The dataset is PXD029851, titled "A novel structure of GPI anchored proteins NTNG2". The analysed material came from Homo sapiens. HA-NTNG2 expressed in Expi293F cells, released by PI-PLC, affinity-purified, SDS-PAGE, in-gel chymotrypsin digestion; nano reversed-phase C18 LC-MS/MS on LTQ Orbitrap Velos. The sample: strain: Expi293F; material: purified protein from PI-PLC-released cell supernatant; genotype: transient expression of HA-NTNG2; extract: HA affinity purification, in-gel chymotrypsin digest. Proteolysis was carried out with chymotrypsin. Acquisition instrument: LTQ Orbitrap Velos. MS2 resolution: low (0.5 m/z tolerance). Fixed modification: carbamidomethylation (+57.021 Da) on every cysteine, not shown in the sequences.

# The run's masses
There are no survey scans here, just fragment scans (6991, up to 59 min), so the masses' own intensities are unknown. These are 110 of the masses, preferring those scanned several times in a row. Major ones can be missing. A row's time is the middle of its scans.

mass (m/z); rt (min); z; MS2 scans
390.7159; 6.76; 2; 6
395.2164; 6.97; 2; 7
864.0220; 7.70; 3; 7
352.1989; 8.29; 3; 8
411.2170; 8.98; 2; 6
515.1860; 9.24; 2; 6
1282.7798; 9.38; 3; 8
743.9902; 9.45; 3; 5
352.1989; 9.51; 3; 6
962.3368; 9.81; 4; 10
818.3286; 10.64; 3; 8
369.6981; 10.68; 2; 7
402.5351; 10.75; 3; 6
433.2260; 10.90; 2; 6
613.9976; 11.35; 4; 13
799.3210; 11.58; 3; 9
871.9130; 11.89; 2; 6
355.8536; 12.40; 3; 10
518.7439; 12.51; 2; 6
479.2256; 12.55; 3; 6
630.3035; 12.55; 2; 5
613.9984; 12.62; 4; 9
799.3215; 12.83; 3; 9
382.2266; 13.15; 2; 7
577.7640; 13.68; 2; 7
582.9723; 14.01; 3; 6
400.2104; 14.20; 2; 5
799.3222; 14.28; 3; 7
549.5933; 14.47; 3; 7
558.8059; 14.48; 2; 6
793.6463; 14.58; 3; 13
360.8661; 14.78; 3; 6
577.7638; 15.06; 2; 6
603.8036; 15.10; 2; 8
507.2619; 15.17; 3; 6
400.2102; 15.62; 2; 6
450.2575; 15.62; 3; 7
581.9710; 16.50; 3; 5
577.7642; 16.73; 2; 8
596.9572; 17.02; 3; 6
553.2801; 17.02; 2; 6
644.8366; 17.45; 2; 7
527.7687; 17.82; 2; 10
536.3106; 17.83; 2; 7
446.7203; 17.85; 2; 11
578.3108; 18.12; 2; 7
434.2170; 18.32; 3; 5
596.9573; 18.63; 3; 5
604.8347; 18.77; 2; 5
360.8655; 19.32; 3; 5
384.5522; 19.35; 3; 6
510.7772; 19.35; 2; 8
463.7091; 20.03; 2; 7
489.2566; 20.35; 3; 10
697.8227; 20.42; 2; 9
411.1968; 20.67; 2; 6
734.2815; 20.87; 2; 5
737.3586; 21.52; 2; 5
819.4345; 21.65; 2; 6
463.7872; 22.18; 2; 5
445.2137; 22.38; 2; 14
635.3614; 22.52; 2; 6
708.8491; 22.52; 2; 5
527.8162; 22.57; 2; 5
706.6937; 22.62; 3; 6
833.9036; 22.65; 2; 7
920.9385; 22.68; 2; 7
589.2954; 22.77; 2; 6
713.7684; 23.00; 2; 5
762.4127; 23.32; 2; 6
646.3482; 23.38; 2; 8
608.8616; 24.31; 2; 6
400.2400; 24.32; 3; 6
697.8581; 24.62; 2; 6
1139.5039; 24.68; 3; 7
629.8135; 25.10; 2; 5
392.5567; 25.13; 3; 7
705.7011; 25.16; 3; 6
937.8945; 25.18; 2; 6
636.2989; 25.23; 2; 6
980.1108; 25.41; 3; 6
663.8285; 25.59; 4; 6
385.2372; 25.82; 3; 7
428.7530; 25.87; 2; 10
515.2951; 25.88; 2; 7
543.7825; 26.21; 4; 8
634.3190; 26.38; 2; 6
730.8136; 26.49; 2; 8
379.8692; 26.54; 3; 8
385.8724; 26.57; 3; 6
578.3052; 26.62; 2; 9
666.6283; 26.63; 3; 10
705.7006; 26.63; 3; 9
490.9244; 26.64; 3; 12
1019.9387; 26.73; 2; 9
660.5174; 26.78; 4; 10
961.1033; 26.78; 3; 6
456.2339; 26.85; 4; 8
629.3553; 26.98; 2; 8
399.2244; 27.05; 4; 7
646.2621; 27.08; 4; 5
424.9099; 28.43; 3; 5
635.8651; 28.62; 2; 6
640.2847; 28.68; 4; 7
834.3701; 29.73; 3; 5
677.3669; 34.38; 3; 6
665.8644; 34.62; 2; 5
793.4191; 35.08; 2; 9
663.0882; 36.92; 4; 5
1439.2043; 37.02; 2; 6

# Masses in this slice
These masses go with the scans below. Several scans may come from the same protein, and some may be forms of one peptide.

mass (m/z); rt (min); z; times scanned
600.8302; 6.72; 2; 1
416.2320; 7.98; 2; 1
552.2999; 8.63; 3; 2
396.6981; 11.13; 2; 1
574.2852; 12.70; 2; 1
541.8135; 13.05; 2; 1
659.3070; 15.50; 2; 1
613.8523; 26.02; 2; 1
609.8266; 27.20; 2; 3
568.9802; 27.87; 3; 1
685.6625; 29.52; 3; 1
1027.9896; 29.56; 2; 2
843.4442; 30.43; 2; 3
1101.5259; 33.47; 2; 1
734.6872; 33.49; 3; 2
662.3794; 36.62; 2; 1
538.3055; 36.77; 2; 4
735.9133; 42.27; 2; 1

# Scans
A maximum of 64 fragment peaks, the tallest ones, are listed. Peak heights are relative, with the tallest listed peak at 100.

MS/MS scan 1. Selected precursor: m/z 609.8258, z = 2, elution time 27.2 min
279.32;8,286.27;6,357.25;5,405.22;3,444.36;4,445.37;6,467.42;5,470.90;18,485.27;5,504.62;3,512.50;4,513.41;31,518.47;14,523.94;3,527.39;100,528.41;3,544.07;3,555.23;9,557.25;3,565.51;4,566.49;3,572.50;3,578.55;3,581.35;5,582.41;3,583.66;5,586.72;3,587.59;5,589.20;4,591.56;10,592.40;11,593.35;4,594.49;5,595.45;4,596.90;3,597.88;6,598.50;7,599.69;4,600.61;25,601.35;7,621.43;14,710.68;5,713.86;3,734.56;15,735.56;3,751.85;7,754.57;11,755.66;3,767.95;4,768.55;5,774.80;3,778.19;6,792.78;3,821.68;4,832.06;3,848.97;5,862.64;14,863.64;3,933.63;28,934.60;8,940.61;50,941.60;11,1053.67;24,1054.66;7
Interpreted peaks: {"b(10)^2": 527.39, "b(9)": 940.61, "y(8)": 933.63, "b(10)": 1053.67, "b(9)^2": 470.90, "y(6)": 734.56, "y(7)": 862.64, "y(5)": 621.43, "b(9) isotope": 941.60, "b(7)": 754.57, "y(8) isotope": 934.60, "y(2)": 279.32, "b(6)": 598.50, "b(10) isotope": 1054.66, "b(3)": 286.27, "b(5)": 485.27, "b(4)": 357.25, "b(6)-17": 581.35, "y(7) isotope": 863.64, "y(6) isotope": 735.56, "b(7) isotope": 755.66, "y(9)^2": 523.94}
Leading candidate: DGIAQIRGEIF (confident)

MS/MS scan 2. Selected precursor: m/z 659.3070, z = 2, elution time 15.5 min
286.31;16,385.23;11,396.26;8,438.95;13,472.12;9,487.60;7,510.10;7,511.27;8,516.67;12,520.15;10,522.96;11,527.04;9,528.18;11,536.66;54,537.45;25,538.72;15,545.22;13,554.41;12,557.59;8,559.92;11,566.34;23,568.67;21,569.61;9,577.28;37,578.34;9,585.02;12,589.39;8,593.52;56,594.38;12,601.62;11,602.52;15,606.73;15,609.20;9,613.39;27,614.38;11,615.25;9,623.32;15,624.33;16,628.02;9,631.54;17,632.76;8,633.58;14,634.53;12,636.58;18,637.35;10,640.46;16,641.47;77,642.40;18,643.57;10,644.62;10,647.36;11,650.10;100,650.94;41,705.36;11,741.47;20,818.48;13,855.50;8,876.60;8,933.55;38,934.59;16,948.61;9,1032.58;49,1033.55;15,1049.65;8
Interpreted peaks: {"parent-18^2": 650.10, "y(10)": 1032.58, "y(9)": 933.55, "y(6)": 577.28, "b(6)": 613.39, "y(11)^2": 566.34, "b(7)": 741.47, "y(9) isotope": 934.59, "b(3)": 286.31, "y(10) isotope": 1033.55, "y(8)": 818.48, "b(4)": 385.23, "y(7)": 705.36, "b(6) isotope": 614.38, "y(6) isotope": 578.34, "b(11)": 1049.65, "y(11)-18^2": 557.59, "b(9)": 855.50}
Leading candidate: DAVVDLQGGGHSY (confident)

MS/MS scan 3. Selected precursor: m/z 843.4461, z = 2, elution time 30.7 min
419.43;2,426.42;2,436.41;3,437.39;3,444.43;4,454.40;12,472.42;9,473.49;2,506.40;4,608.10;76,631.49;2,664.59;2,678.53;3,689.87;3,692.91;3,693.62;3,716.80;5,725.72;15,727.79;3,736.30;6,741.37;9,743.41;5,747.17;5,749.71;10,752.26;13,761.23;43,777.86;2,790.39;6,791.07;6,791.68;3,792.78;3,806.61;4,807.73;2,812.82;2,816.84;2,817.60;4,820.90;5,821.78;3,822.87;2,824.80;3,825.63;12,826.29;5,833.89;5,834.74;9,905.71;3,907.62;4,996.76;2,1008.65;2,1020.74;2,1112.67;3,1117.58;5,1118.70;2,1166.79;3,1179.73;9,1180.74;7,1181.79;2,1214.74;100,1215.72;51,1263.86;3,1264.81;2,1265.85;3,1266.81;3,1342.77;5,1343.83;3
Interpreted peaks: {"y(11)": 1214.74, "y(11)^2": 608.10, "y(11) isotope": 1215.72, "b(15)^2": 761.23, "b(14)^2": 725.72, "b(5)-18": 454.40, "y(14)^2": 749.71, "b(5)": 472.42, "parent-18^2": 834.74, "y(10)": 1117.58, "y(7)": 806.61, "y(8)": 905.71, "b(12)": 1263.86, "y(6)": 678.53, "b(10)": 1008.65, "y(10) isotope": 1118.70, "b(12) isotope": 1264.81, "y(9)": 1020.74, "y(7) isotope": 807.73, "b(5) isotope": 473.49}
Leading candidate: TSLGLPPDVQRVDAAF (confident)

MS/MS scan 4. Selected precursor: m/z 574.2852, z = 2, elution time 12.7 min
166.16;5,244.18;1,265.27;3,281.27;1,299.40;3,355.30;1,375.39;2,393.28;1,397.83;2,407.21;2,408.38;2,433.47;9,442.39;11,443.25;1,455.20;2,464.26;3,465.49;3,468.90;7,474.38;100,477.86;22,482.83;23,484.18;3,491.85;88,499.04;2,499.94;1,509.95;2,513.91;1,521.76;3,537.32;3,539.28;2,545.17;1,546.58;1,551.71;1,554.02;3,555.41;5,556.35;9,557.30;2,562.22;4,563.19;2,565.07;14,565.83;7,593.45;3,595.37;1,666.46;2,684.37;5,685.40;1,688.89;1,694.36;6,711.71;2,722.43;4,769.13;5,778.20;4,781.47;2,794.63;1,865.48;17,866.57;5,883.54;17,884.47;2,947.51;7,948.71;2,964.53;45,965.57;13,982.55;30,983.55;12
Interpreted peaks: {"y(8)^2": 474.38, "b(9)^2": 491.85, "b(9)-18": 964.53, "b(9)": 982.55, "b(9)-18^2": 482.83, "b(8)-18": 865.48, "b(8)": 883.54, "parent-18^2": 565.07, "b(9) isotope": 983.55, "b(8)^2": 442.39, "b(8)-18^2": 433.47, "y(8)": 947.51, "y(1)": 166.16, "b(5)": 555.41, "b(6)": 684.37, "y(6)": 722.43, "y(5)": 593.45, "y(2)": 265.27, "b(5)-18": 537.32, "y(4)": 464.26, "b(8) isotope": 884.47, "b(6)-18": 666.46, "y(8) isotope": 948.71, "b(6) isotope": 685.40}
Leading candidate: EAPQEEKAVF (confident)

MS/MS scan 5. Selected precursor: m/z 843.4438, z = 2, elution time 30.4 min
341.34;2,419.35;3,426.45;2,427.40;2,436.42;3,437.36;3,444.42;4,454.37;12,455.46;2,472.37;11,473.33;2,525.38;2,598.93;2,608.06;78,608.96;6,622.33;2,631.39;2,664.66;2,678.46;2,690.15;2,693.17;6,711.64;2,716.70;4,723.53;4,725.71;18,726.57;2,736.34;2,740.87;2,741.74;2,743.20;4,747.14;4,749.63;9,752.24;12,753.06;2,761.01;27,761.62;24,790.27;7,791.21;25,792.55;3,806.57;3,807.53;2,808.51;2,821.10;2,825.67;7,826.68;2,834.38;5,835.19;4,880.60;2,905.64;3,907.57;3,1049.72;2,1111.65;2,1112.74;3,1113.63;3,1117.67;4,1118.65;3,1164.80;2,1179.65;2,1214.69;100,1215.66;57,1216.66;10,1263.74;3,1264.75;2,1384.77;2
The same precursor as scan 3 and at about the same time. Shared peaks include that scan's b(15)^2, y(6), y(7), y(8), y(10), y(11), y(11)^2 and y(14)^2.
Interpreted peaks: {"y(11)": 1214.69, "y(11)^2": 608.06, "y(11) isotope": 1215.66, "b(15)^2": 761.01, "b(14)^2": 725.71, "b(15)-18^2": 752.24, "b(5)-18": 454.37, "b(5)": 472.37, "y(14)^2": 749.63, "y(13)^2": 693.17, "y(10)": 1117.67, "b(12)": 1263.74, "y(7)": 806.57, "y(8)": 905.64, "y(10) isotope": 1118.65, "b(12) isotope": 1264.75, "b(5) isotope": 473.33, "b(5)-18 isotope": 455.46, "y(6)": 678.46, "y(12)^2": 664.66, "b(9)": 880.60, "y(7) isotope": 807.53, "b(11)": 1164.80}
Leading candidate: TSLGLPPDVQRVDAAF (confident)

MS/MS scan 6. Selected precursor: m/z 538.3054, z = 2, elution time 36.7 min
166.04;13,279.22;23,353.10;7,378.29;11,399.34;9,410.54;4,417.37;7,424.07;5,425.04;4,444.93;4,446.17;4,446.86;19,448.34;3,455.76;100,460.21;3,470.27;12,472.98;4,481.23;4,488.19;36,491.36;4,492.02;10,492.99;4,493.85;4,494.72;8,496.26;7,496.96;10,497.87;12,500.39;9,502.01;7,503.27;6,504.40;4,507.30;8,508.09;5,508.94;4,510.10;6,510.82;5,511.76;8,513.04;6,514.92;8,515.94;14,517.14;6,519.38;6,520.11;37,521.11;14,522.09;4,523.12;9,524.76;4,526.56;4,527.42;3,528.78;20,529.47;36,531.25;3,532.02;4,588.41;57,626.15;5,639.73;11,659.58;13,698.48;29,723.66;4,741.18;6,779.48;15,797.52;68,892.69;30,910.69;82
Interpreted peaks: {"b(9)": 910.69, "b(8)": 797.52, "y(5)": 588.41, "parent-18^2": 529.47, "b(5)": 488.19, "b(9)-18": 892.69, "b(7)": 698.48, "y(2)": 279.22, "b(8)-18": 779.48, "y(6)": 659.58, "y(1)": 166.04, "b(5)-18": 470.27, "y(3)": 378.29, "b(4)-18": 399.34, "b(4)": 417.37, "y(4)": 491.36}
Leading candidate: ESSIAPIVIF (confident)

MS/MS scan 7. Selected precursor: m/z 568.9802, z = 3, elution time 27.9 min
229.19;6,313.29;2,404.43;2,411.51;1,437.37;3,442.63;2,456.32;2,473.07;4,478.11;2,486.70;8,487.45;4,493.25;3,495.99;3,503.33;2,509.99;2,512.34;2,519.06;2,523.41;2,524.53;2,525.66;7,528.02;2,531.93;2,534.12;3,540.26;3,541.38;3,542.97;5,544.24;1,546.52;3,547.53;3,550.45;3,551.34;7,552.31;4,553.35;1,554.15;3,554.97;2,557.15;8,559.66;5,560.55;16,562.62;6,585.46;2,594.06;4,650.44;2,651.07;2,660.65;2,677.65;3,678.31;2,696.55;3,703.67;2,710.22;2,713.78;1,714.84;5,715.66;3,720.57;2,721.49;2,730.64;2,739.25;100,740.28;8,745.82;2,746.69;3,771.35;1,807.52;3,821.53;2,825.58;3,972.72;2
Interpreted peaks: {"b(14)^2": 739.25, "y(2)": 229.19, "y(8)": 821.53}
Leading candidate: VIRGTEDITSPHGIPL (fairly confident)

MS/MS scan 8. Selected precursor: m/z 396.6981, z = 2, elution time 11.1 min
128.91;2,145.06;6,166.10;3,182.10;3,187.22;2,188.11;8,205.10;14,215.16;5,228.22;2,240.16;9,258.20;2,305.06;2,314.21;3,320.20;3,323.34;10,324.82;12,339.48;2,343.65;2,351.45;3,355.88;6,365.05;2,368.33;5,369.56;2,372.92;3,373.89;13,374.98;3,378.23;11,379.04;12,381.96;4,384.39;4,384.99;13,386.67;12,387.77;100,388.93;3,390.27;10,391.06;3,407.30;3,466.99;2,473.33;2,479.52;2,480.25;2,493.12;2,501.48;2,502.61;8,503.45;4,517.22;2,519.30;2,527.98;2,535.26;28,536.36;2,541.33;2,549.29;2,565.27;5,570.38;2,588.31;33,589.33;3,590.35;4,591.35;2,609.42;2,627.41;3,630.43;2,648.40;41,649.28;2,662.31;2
Interpreted peaks: {"parent-18^2": 387.77, "y(5)": 648.40, "b(6)": 588.31, "y(4)": 535.26, "y(1)": 205.10, "y(5)^2": 324.82, "b(3)-18": 240.16, "y(1)-17": 188.11, "b(2)": 145.06, "b(6) isotope": 589.33, "y(3)": 407.30, "y(2)": 320.20, "b(6)-18": 570.38, "y(4) isotope": 536.36, "b(5)": 473.33, "y(5) isotope": 649.28}
Leading candidate: GSIKSDW (confident)

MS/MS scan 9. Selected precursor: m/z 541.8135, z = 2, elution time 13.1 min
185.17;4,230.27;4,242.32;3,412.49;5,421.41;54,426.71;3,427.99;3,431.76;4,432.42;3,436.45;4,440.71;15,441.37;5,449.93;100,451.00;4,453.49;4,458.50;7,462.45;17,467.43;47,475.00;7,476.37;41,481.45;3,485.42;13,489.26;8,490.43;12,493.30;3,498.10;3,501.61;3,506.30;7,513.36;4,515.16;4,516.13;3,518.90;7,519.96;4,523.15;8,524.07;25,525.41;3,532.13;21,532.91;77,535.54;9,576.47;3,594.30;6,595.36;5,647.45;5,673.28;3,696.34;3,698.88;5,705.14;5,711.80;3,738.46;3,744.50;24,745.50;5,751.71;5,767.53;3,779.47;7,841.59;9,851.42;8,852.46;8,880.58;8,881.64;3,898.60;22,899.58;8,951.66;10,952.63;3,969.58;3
Interpreted peaks: {"y(10)^2": 449.93, "parent-18^2": 532.91, "y(9)^2": 421.41, "b(11)-18^2": 467.43, "b(11)^2 or y(11)-18^2": 476.37, "y(8)": 744.50, "y(10)": 898.60, "y(11)^2": 485.42, "b(11)": 951.66, "y(9)": 841.59, "y(5)": 489.26, "b(10)": 880.58, "y(10) isotope": 899.58, "b(9)": 779.47, "y(8) isotope": 745.50, "y(7)": 647.45, "b(5)": 436.45, "y(4)": 432.42, "y(11)": 969.58, "b(7)-18": 576.47, "b(3)": 242.32, "b(6)": 493.30}
Leading candidate: LAGPPGTGKTAL (confident)

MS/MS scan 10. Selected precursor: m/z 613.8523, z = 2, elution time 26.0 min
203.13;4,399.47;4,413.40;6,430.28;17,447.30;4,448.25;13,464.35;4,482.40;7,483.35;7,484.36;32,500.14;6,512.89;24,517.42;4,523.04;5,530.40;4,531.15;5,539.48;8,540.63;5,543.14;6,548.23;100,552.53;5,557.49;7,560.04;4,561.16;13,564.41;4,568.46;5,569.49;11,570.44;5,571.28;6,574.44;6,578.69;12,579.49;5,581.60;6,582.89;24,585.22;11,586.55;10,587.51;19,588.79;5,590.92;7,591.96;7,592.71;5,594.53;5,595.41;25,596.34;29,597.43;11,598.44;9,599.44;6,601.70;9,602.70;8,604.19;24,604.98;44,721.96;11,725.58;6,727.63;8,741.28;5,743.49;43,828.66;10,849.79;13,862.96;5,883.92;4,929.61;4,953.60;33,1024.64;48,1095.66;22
Interpreted peaks: {"b(10)": 1024.64, "parent-18^2": 604.98, "b(7)": 743.49, "b(9)": 953.60, "y(5)": 484.36, "y(6)-17": 595.41, "b(11)": 1095.66, "y(8)": 828.66, "b(7)-18": 725.58, "y(2)": 203.13, "b(4)": 399.47, "y(9)": 929.61}
Leading candidate: LIATSEQPIAAL (confident)

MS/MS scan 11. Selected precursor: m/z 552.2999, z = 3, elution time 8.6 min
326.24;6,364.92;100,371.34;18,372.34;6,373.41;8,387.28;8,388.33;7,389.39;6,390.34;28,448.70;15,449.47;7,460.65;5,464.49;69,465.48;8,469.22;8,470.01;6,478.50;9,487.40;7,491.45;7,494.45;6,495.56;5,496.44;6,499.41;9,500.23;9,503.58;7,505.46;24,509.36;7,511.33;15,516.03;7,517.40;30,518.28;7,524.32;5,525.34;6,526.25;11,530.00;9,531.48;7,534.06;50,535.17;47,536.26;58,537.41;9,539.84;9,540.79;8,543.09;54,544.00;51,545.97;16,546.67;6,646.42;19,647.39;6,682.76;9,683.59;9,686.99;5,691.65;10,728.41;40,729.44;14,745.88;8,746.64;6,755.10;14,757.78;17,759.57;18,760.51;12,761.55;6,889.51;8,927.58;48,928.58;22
Interpreted peaks: {"b(7)^2": 364.92, "y(8)^2": 464.49, "y(8)": 927.58, "b(7)": 728.41, "b(10)^2": 505.46, "y(8) isotope": 928.58, "y(5)": 646.42, "b(3)": 371.34, "y(6)": 759.57, "b(9)^2": 448.70, "b(14)^2": 755.10, "b(7) isotope": 729.44, "b(4)": 499.41, "b(3) isotope": 372.34, "y(5) isotope": 647.39}
Leading candidate: RVDKGGDPALIRETQ (fairly confident)

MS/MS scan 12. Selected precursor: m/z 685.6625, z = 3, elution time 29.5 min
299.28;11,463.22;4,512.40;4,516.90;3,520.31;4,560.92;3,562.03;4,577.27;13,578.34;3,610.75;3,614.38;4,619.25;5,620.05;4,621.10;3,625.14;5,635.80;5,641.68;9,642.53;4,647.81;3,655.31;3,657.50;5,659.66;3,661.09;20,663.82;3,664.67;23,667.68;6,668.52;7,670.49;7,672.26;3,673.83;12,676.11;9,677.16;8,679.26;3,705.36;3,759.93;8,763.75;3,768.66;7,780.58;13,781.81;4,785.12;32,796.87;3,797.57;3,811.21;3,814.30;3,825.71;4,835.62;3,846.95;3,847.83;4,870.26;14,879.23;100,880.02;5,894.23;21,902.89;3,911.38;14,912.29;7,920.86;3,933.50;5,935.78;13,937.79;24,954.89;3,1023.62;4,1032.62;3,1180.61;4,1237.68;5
Against scan 2, the neutral mass is about 737.37 Da heavier. Shared peaks include that scan's y(6), y(7), y(9) and y(10). Shifted by that mass: that scan's b(3) to 1023.62 (b(10) here).
Interpreted peaks: {"y(17)^2": 879.23, "b(19)^2": 937.79, "b(18)^2": 894.23, "y(17)-18^2": 870.26, "y(18)^2": 935.78, "y(6)": 577.27, "b(3)": 299.28, "b(13)^2": 676.11, "b(15)^2": 768.66, "y(9)": 933.50, "b(12)": 1237.68, "b(10)": 1023.62, "b(10)^2": 512.40, "y(4)": 463.22, "y(5)": 520.31, "b(11)^2": 562.03, "y(7)": 705.36, "y(10)": 1032.62, "y(6) isotope": 578.34, "y(10)^2": 516.90}
Leading candidate: NAIPDNLDAVVDLQGGGHSY (confident)

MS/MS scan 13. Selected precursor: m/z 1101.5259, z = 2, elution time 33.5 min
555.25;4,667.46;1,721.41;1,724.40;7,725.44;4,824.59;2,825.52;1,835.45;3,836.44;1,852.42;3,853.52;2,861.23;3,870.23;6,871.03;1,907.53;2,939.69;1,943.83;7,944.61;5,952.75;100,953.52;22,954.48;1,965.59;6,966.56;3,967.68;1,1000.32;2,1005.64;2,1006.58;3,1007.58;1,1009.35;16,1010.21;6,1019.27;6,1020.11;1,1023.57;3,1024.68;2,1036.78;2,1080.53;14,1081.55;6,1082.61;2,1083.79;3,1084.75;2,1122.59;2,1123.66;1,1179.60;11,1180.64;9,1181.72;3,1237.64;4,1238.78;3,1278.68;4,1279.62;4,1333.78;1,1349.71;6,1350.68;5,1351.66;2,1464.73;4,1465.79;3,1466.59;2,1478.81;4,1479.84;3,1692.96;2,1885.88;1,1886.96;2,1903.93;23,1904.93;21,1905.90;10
Compared with scan 12, this peptide measures about 147.07 Da heavier. Shared peaks include scan 12's b(10) and b(12). Moved by the same mass, divided by the ion's charge: that scan's y(6) to 724.40 (y(7) here), y(7) to 852.42 (y(8) here), y(9) to 1080.53 (y(10) here), y(10) to 1179.60 (y(11) here), y(17)^2 to 952.75 (y(18)^2 here).
Interpreted peaks: {"y(18)^2": 952.75, "y(18)": 1903.93, "y(18) isotope": 1904.93, "y(19)^2": 1009.35, "y(10)": 1080.53, "y(11)": 1179.60, "y(11) isotope": 1180.64, "y(7)": 724.40, "y(13)": 1349.71, "y(10) isotope": 1081.55, "y(9)": 965.59, "y(14)": 1464.73, "y(12)": 1278.68, "b(14)": 1478.81, "y(12) isotope": 1279.62, "b(12)": 1237.64, "y(7) isotope": 725.44, "y(8)": 852.42, "b(10)": 1023.57, "b(10)-17": 1006.58, "y(14) isotope": 1465.79, "b(12) isotope": 1238.78, "b(14) isotope": 1479.84, "y(9) isotope": 966.56, "b(11)": 1122.59, "b(10) isotope": 1024.68, "b(10)-17 isotope": 1007.58, "b(11) isotope": 1123.66, "b(7)-17": 721.41, "y(18)-18": 1885.88}
Leading candidate: NAIPDNLDAVVDLQGGGHSYF (confident)

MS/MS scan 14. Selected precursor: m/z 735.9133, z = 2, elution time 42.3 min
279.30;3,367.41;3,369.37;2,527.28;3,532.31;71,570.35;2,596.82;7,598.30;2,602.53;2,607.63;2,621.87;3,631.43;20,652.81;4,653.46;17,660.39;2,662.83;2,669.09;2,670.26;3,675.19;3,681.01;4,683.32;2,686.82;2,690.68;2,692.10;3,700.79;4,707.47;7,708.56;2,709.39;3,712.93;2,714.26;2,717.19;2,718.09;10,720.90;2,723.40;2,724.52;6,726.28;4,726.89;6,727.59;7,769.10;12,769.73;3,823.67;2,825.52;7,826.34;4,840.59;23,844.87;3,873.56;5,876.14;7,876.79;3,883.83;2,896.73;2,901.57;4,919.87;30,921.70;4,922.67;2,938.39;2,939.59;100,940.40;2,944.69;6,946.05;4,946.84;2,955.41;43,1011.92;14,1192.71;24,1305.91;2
Interpreted peaks: {"b(9)": 939.59, "y(5)": 532.31, "b(12)": 1192.71, "b(8)": 840.59, "y(6)": 631.43, "y(9)": 944.69, "y(8)": 873.56, "b(9)-18": 921.70, "b(5)": 527.28, "b(7)-18": 709.39, "y(2)": 279.30, "b(6)": 598.30, "b(13)": 1305.91, "b(9) isotope": 940.40}
Leading candidate: IDQGIAELVPGVLF (confident)

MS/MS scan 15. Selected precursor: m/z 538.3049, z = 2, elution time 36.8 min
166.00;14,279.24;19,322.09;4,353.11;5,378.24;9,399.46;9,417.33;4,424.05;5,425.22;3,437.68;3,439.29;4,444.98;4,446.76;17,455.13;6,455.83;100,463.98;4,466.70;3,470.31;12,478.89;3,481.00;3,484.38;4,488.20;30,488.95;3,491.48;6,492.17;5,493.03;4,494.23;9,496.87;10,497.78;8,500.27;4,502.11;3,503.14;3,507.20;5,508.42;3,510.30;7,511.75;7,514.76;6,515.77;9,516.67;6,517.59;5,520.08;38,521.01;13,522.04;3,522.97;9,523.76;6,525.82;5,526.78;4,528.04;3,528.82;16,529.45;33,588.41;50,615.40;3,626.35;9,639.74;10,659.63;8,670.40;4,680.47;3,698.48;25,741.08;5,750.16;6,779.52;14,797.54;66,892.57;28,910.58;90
The same precursor as scan 6 and at about the same time. Shared peaks include scan 6's b(8), b(9), y(1), y(2), y(3), y(4), y(5) and y(6).
Interpreted peaks: {"b(9)": 910.58, "b(8)": 797.54, "y(5)": 588.41, "parent-18^2": 529.45, "b(5)": 488.20, "b(9)-18": 892.57, "b(7)": 698.48, "y(2)": 279.24, "y(1)": 166.00, "b(8)-18": 779.52, "b(5)-18": 470.31, "y(3)": 378.24, "y(6)": 659.63, "y(4)": 491.48, "b(4)": 417.33, "b(7)-18": 680.47}
Leading candidate: ESSIAPIVIF (confident)

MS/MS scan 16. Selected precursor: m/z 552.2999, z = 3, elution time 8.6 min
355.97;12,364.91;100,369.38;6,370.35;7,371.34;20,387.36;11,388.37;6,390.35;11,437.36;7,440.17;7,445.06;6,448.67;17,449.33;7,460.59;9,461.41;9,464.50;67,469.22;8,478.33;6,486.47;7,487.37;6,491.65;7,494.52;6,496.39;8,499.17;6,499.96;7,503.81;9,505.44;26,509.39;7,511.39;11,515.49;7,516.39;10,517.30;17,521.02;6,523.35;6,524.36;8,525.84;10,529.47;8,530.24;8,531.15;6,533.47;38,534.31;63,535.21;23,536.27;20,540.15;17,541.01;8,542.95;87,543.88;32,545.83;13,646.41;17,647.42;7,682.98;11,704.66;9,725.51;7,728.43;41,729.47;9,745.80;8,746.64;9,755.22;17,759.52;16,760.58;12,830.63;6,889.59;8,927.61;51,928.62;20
Same precursor as scan 11 and at about the same time. Recurring here: scan 11's b(7)^2, b(9)^2, b(10)^2, b(14)^2, y(5), y(6), y(8) and y(8)^2.
Interpreted peaks: {"b(7)^2": 364.91, "y(8)^2": 464.50, "y(8)": 927.61, "b(7)": 728.43, "y(4)": 533.47, "b(10)^2": 505.44, "y(8) isotope": 928.62, "b(3)": 371.34, "b(9)^2": 448.67, "y(5)": 646.41, "b(14)^2": 755.22, "y(6)": 759.52, "b(7)-18^2": 355.97, "b(7) isotope": 729.47, "b(13)^2": 704.66, "y(5) isotope": 647.42, "y(7)": 830.63}
Leading candidate: RVDKGGDPALIRETQ (confident)

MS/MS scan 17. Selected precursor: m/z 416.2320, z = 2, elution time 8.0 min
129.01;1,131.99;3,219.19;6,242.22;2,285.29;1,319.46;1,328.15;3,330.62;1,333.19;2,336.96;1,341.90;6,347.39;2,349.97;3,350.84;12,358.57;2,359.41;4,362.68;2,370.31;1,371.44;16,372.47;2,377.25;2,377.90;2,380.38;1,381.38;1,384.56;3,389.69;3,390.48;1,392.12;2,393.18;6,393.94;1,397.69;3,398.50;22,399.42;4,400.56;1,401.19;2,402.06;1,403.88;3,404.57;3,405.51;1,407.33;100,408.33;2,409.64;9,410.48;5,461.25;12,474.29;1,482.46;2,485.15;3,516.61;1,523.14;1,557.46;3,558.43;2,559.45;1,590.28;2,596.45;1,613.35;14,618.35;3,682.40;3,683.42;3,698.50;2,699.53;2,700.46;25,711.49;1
Interpreted peaks: {"parent-18^2": 407.33, "b(6)": 700.46, "b(3)": 371.44, "b(5)": 613.35, "y(4)": 461.25, "b(6)^2": 350.84, "y(2)": 219.19, "y(1)": 131.99, "b(6)-18": 682.40, "b(4)": 485.15, "y(5)": 590.28, "b(3) isotope": 372.47}
Leading candidate: KLENQSL (confident)

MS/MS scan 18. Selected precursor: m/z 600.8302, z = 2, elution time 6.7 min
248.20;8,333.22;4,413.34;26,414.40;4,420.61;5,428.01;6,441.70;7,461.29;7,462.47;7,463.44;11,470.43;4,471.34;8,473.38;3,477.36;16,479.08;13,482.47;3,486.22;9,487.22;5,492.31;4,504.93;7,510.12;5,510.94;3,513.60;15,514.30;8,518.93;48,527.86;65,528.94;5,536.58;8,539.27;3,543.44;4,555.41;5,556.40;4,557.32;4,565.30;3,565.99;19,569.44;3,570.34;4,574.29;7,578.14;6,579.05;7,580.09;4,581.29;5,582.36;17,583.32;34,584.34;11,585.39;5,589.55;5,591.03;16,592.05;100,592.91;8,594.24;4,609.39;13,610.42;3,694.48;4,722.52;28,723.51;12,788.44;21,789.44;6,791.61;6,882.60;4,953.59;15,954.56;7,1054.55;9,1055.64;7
Interpreted peaks: none
Leading candidate: none found

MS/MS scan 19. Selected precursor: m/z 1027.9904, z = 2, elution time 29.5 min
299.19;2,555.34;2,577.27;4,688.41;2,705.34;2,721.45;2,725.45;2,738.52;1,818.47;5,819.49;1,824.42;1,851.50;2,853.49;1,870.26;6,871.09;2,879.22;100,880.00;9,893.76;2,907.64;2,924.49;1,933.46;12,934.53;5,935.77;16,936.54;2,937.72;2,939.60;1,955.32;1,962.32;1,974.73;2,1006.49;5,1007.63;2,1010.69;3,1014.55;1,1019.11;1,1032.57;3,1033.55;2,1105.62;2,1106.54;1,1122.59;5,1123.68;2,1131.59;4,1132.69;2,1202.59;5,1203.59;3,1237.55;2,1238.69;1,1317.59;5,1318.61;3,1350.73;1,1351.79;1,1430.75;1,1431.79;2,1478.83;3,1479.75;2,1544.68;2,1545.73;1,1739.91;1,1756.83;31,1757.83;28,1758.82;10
Same neutral mass as scan 12, in a different charge state and at about the same time. Shared peaks include that scan's b(12), y(6), y(7), y(9), y(10), y(17)^2 and y(18)^2.
Interpreted peaks: {"y(17)^2": 879.22, "y(17)": 1756.83, "y(17) isotope": 1757.83, "y(18)^2": 935.77, "y(9)": 933.46, "b(11)": 1122.59, "y(9) isotope": 934.53, "y(8)": 818.47, "y(12)": 1202.59, "b(10)-17": 1006.49, "y(13)": 1317.59, "y(6)": 577.27, "y(11)": 1131.59, "b(14)": 1478.83, "y(10)": 1032.57, "y(13) isotope": 1318.61, "y(12) isotope": 1203.59, "b(12)": 1237.55, "y(10) isotope": 1033.55, "y(11) isotope": 1132.69, "b(11) isotope": 1123.68, "b(11)-17": 1105.62, "b(14) isotope": 1479.75, "b(10)-17 isotope": 1007.63, "y(7)": 705.34, "b(13)": 1350.73, "y(8) isotope": 819.49, "b(12) isotope": 1238.69, "b(9)": 924.49, "b(11)-17 isotope": 1106.54, "b(13) isotope": 1351.79}
Leading candidate: NAIPDNLDAVVDLQGGGHSY (confident)

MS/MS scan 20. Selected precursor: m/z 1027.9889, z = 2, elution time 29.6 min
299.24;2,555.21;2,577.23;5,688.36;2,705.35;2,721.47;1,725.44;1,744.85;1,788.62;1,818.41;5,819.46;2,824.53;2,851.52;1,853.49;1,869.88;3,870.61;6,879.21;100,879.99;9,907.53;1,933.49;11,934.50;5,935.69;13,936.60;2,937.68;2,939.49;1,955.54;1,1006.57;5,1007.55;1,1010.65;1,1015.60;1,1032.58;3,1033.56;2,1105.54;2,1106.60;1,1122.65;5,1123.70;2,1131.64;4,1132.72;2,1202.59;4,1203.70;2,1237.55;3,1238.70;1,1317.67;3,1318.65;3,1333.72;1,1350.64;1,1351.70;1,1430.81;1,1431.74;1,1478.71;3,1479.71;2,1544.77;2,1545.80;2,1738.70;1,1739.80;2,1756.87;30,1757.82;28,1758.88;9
Same neutral mass as scan 12, in a different charge state and at about the same time. The peaks in common include scan 12's b(3), b(12), y(6), y(7), y(9), y(10), y(17)^2 and y(18)^2.
Interpreted peaks: {"y(17)^2": 879.21, "y(17)": 1756.87, "y(17) isotope": 1757.82, "y(18)^2": 935.69, "y(9)": 933.49, "y(6)": 577.23, "b(11)": 1122.65, "y(8)": 818.41, "y(9) isotope": 934.50, "b(10)-17": 1006.57, "y(12)": 1202.59, "y(11)": 1131.64, "b(14)": 1478.71, "y(17)-18^2": 869.88, "y(13)": 1317.67, "y(10)": 1032.58, "b(12)": 1237.55, "y(13) isotope": 1318.65, "y(7)": 705.35, "y(10) isotope": 1033.56, "b(11)-17": 1105.54, "y(12) isotope": 1203.70, "b(14) isotope": 1479.71, "y(11) isotope": 1132.72, "b(11) isotope": 1123.70, "b(3)": 299.24, "y(8) isotope": 819.46, "b(10)-17 isotope": 1007.55, "b(12) isotope": 1238.70, "b(8)": 853.49, "b(11)-17 isotope": 1106.60}
Leading candidate: NAIPDNLDAVVDLQGGGHSY (confident)

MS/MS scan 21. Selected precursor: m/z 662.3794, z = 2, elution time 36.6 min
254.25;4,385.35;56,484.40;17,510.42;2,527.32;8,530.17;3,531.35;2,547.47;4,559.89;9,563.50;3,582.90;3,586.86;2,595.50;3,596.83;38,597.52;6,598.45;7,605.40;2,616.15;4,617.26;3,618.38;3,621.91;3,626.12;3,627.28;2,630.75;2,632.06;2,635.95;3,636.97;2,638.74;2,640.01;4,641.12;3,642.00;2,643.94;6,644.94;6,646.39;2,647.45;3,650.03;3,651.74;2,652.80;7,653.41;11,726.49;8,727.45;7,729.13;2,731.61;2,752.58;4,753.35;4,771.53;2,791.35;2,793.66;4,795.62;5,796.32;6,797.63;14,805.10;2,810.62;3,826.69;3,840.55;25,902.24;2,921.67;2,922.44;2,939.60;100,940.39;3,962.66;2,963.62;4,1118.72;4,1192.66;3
Compared with scan 14, this peptide measures about 147.07 Da lighter. Recurring here: that scan's b(5), b(6), b(8) and b(9). Shifted by that mass: that scan's y(5) to 385.35 (y(4) here), y(6) to 484.40 (y(5) here), y(8) to 726.49 (y(7) here), y(9) to 797.63 (y(8) here).
Interpreted peaks: {"b(9)": 939.60, "y(4)": 385.35, "b(8)": 840.55, "y(5)": 484.40, "y(8)": 797.63, "parent-18^2": 653.41, "y(7)": 726.49, "b(5)": 527.32, "b(6)": 598.45, "b(7)": 727.45, "y(6)": 597.52, "b(9)-18": 921.67}
Leading candidate: IDQGIAELVPGVL (confident)

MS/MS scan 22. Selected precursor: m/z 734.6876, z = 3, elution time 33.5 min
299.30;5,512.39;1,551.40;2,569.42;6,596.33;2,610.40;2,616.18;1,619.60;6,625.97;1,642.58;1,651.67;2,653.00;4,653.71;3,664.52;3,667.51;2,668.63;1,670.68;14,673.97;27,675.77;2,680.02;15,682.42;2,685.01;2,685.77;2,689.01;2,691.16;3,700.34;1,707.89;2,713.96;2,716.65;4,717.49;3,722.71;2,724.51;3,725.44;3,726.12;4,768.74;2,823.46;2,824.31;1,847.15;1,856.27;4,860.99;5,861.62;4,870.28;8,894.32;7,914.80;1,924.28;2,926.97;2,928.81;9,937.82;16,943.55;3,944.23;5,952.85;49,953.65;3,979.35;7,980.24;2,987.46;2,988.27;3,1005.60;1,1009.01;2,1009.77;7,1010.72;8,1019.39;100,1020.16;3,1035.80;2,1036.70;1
Compared with scan 12, this peptide measures about 147.08 Da heavier. The peaks in common include scan 12's b(3) and b(19)^2. Moved by the same mass, divided by the ion's charge: that scan's y(17)^2 to 952.85 (y(18)^2 here), y(18)^2 to 1009.01 (y(19)^2 here).
Interpreted peaks: {"b(20)^2": 1019.39, "y(18)^2": 952.85, "b(19)^2": 937.82, "b(19)-18^2 or b(19)-17^2": 928.81, "b(3)": 299.30, "y(19)^2": 1009.01}
Leading candidate: NAIPDNLDAVVDLQGGGHSYF (confident)

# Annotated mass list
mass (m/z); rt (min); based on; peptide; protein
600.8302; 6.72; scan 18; unlabelled; -
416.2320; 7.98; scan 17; KLENQSL; MMP2
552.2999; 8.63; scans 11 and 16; RVDKGGDPALIRETQ; SARS1
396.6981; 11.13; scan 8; GSIKSDW; MMP2
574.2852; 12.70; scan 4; EAPQEEKAVF; MMP2
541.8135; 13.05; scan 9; LAGPPGTGKTAL; RUVBL1
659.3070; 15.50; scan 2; DAVVDLQGGGHSY; MMP2
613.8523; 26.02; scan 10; LIATSEQPIAAL; SARS1
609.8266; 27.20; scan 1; DGIAQIRGEIF; MMP2
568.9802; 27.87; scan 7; VIRGTEDITSPHGIPL; RUVBL1
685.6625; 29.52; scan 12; NAIPDNLDAVVDLQGGGHSY; MMP2
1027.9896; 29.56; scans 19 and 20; NAIPDNLDAVVDLQGGGHSY; MMP2
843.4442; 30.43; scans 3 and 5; TSLGLPPDVQRVDAAF; MMP2
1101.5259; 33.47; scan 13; NAIPDNLDAVVDLQGGGHSYF; MMP2
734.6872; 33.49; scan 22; NAIPDNLDAVVDLQGGGHSYF; MMP2
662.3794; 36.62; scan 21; IDQGIAELVPGVL; RUVBL1
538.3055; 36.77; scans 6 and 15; ESSIAPIVIF; RUVBL1
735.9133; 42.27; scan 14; IDQGIAELVPGVLF; RUVBL1

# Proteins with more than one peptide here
- Scans 1, 2, 3, 4, 5, 8, 12, 13, 17, 19, 20 and 22: 8 peptides of 72 kDa type IV collagenase (MMP2, P08253). These scans cover residues 476-486, 525-534, 557-572, 611-631, 639-645 and 651-657 of its 660 residues.
- Scans 6, 7, 9, 14, 15 and 21: 5 peptides of RuvB-like 1 (RUVBL1, Q9Y265). These scans cover residues 68-79, 287-300, 320-329 and 337-352 of its 456 residues.
- Scans 10, 11 and 16: 2 peptides of Serine--tRNA ligase, cytoplasmic (SARS1, P49591). These scans cover residues 9-23 and 268-279 of its 514 residues.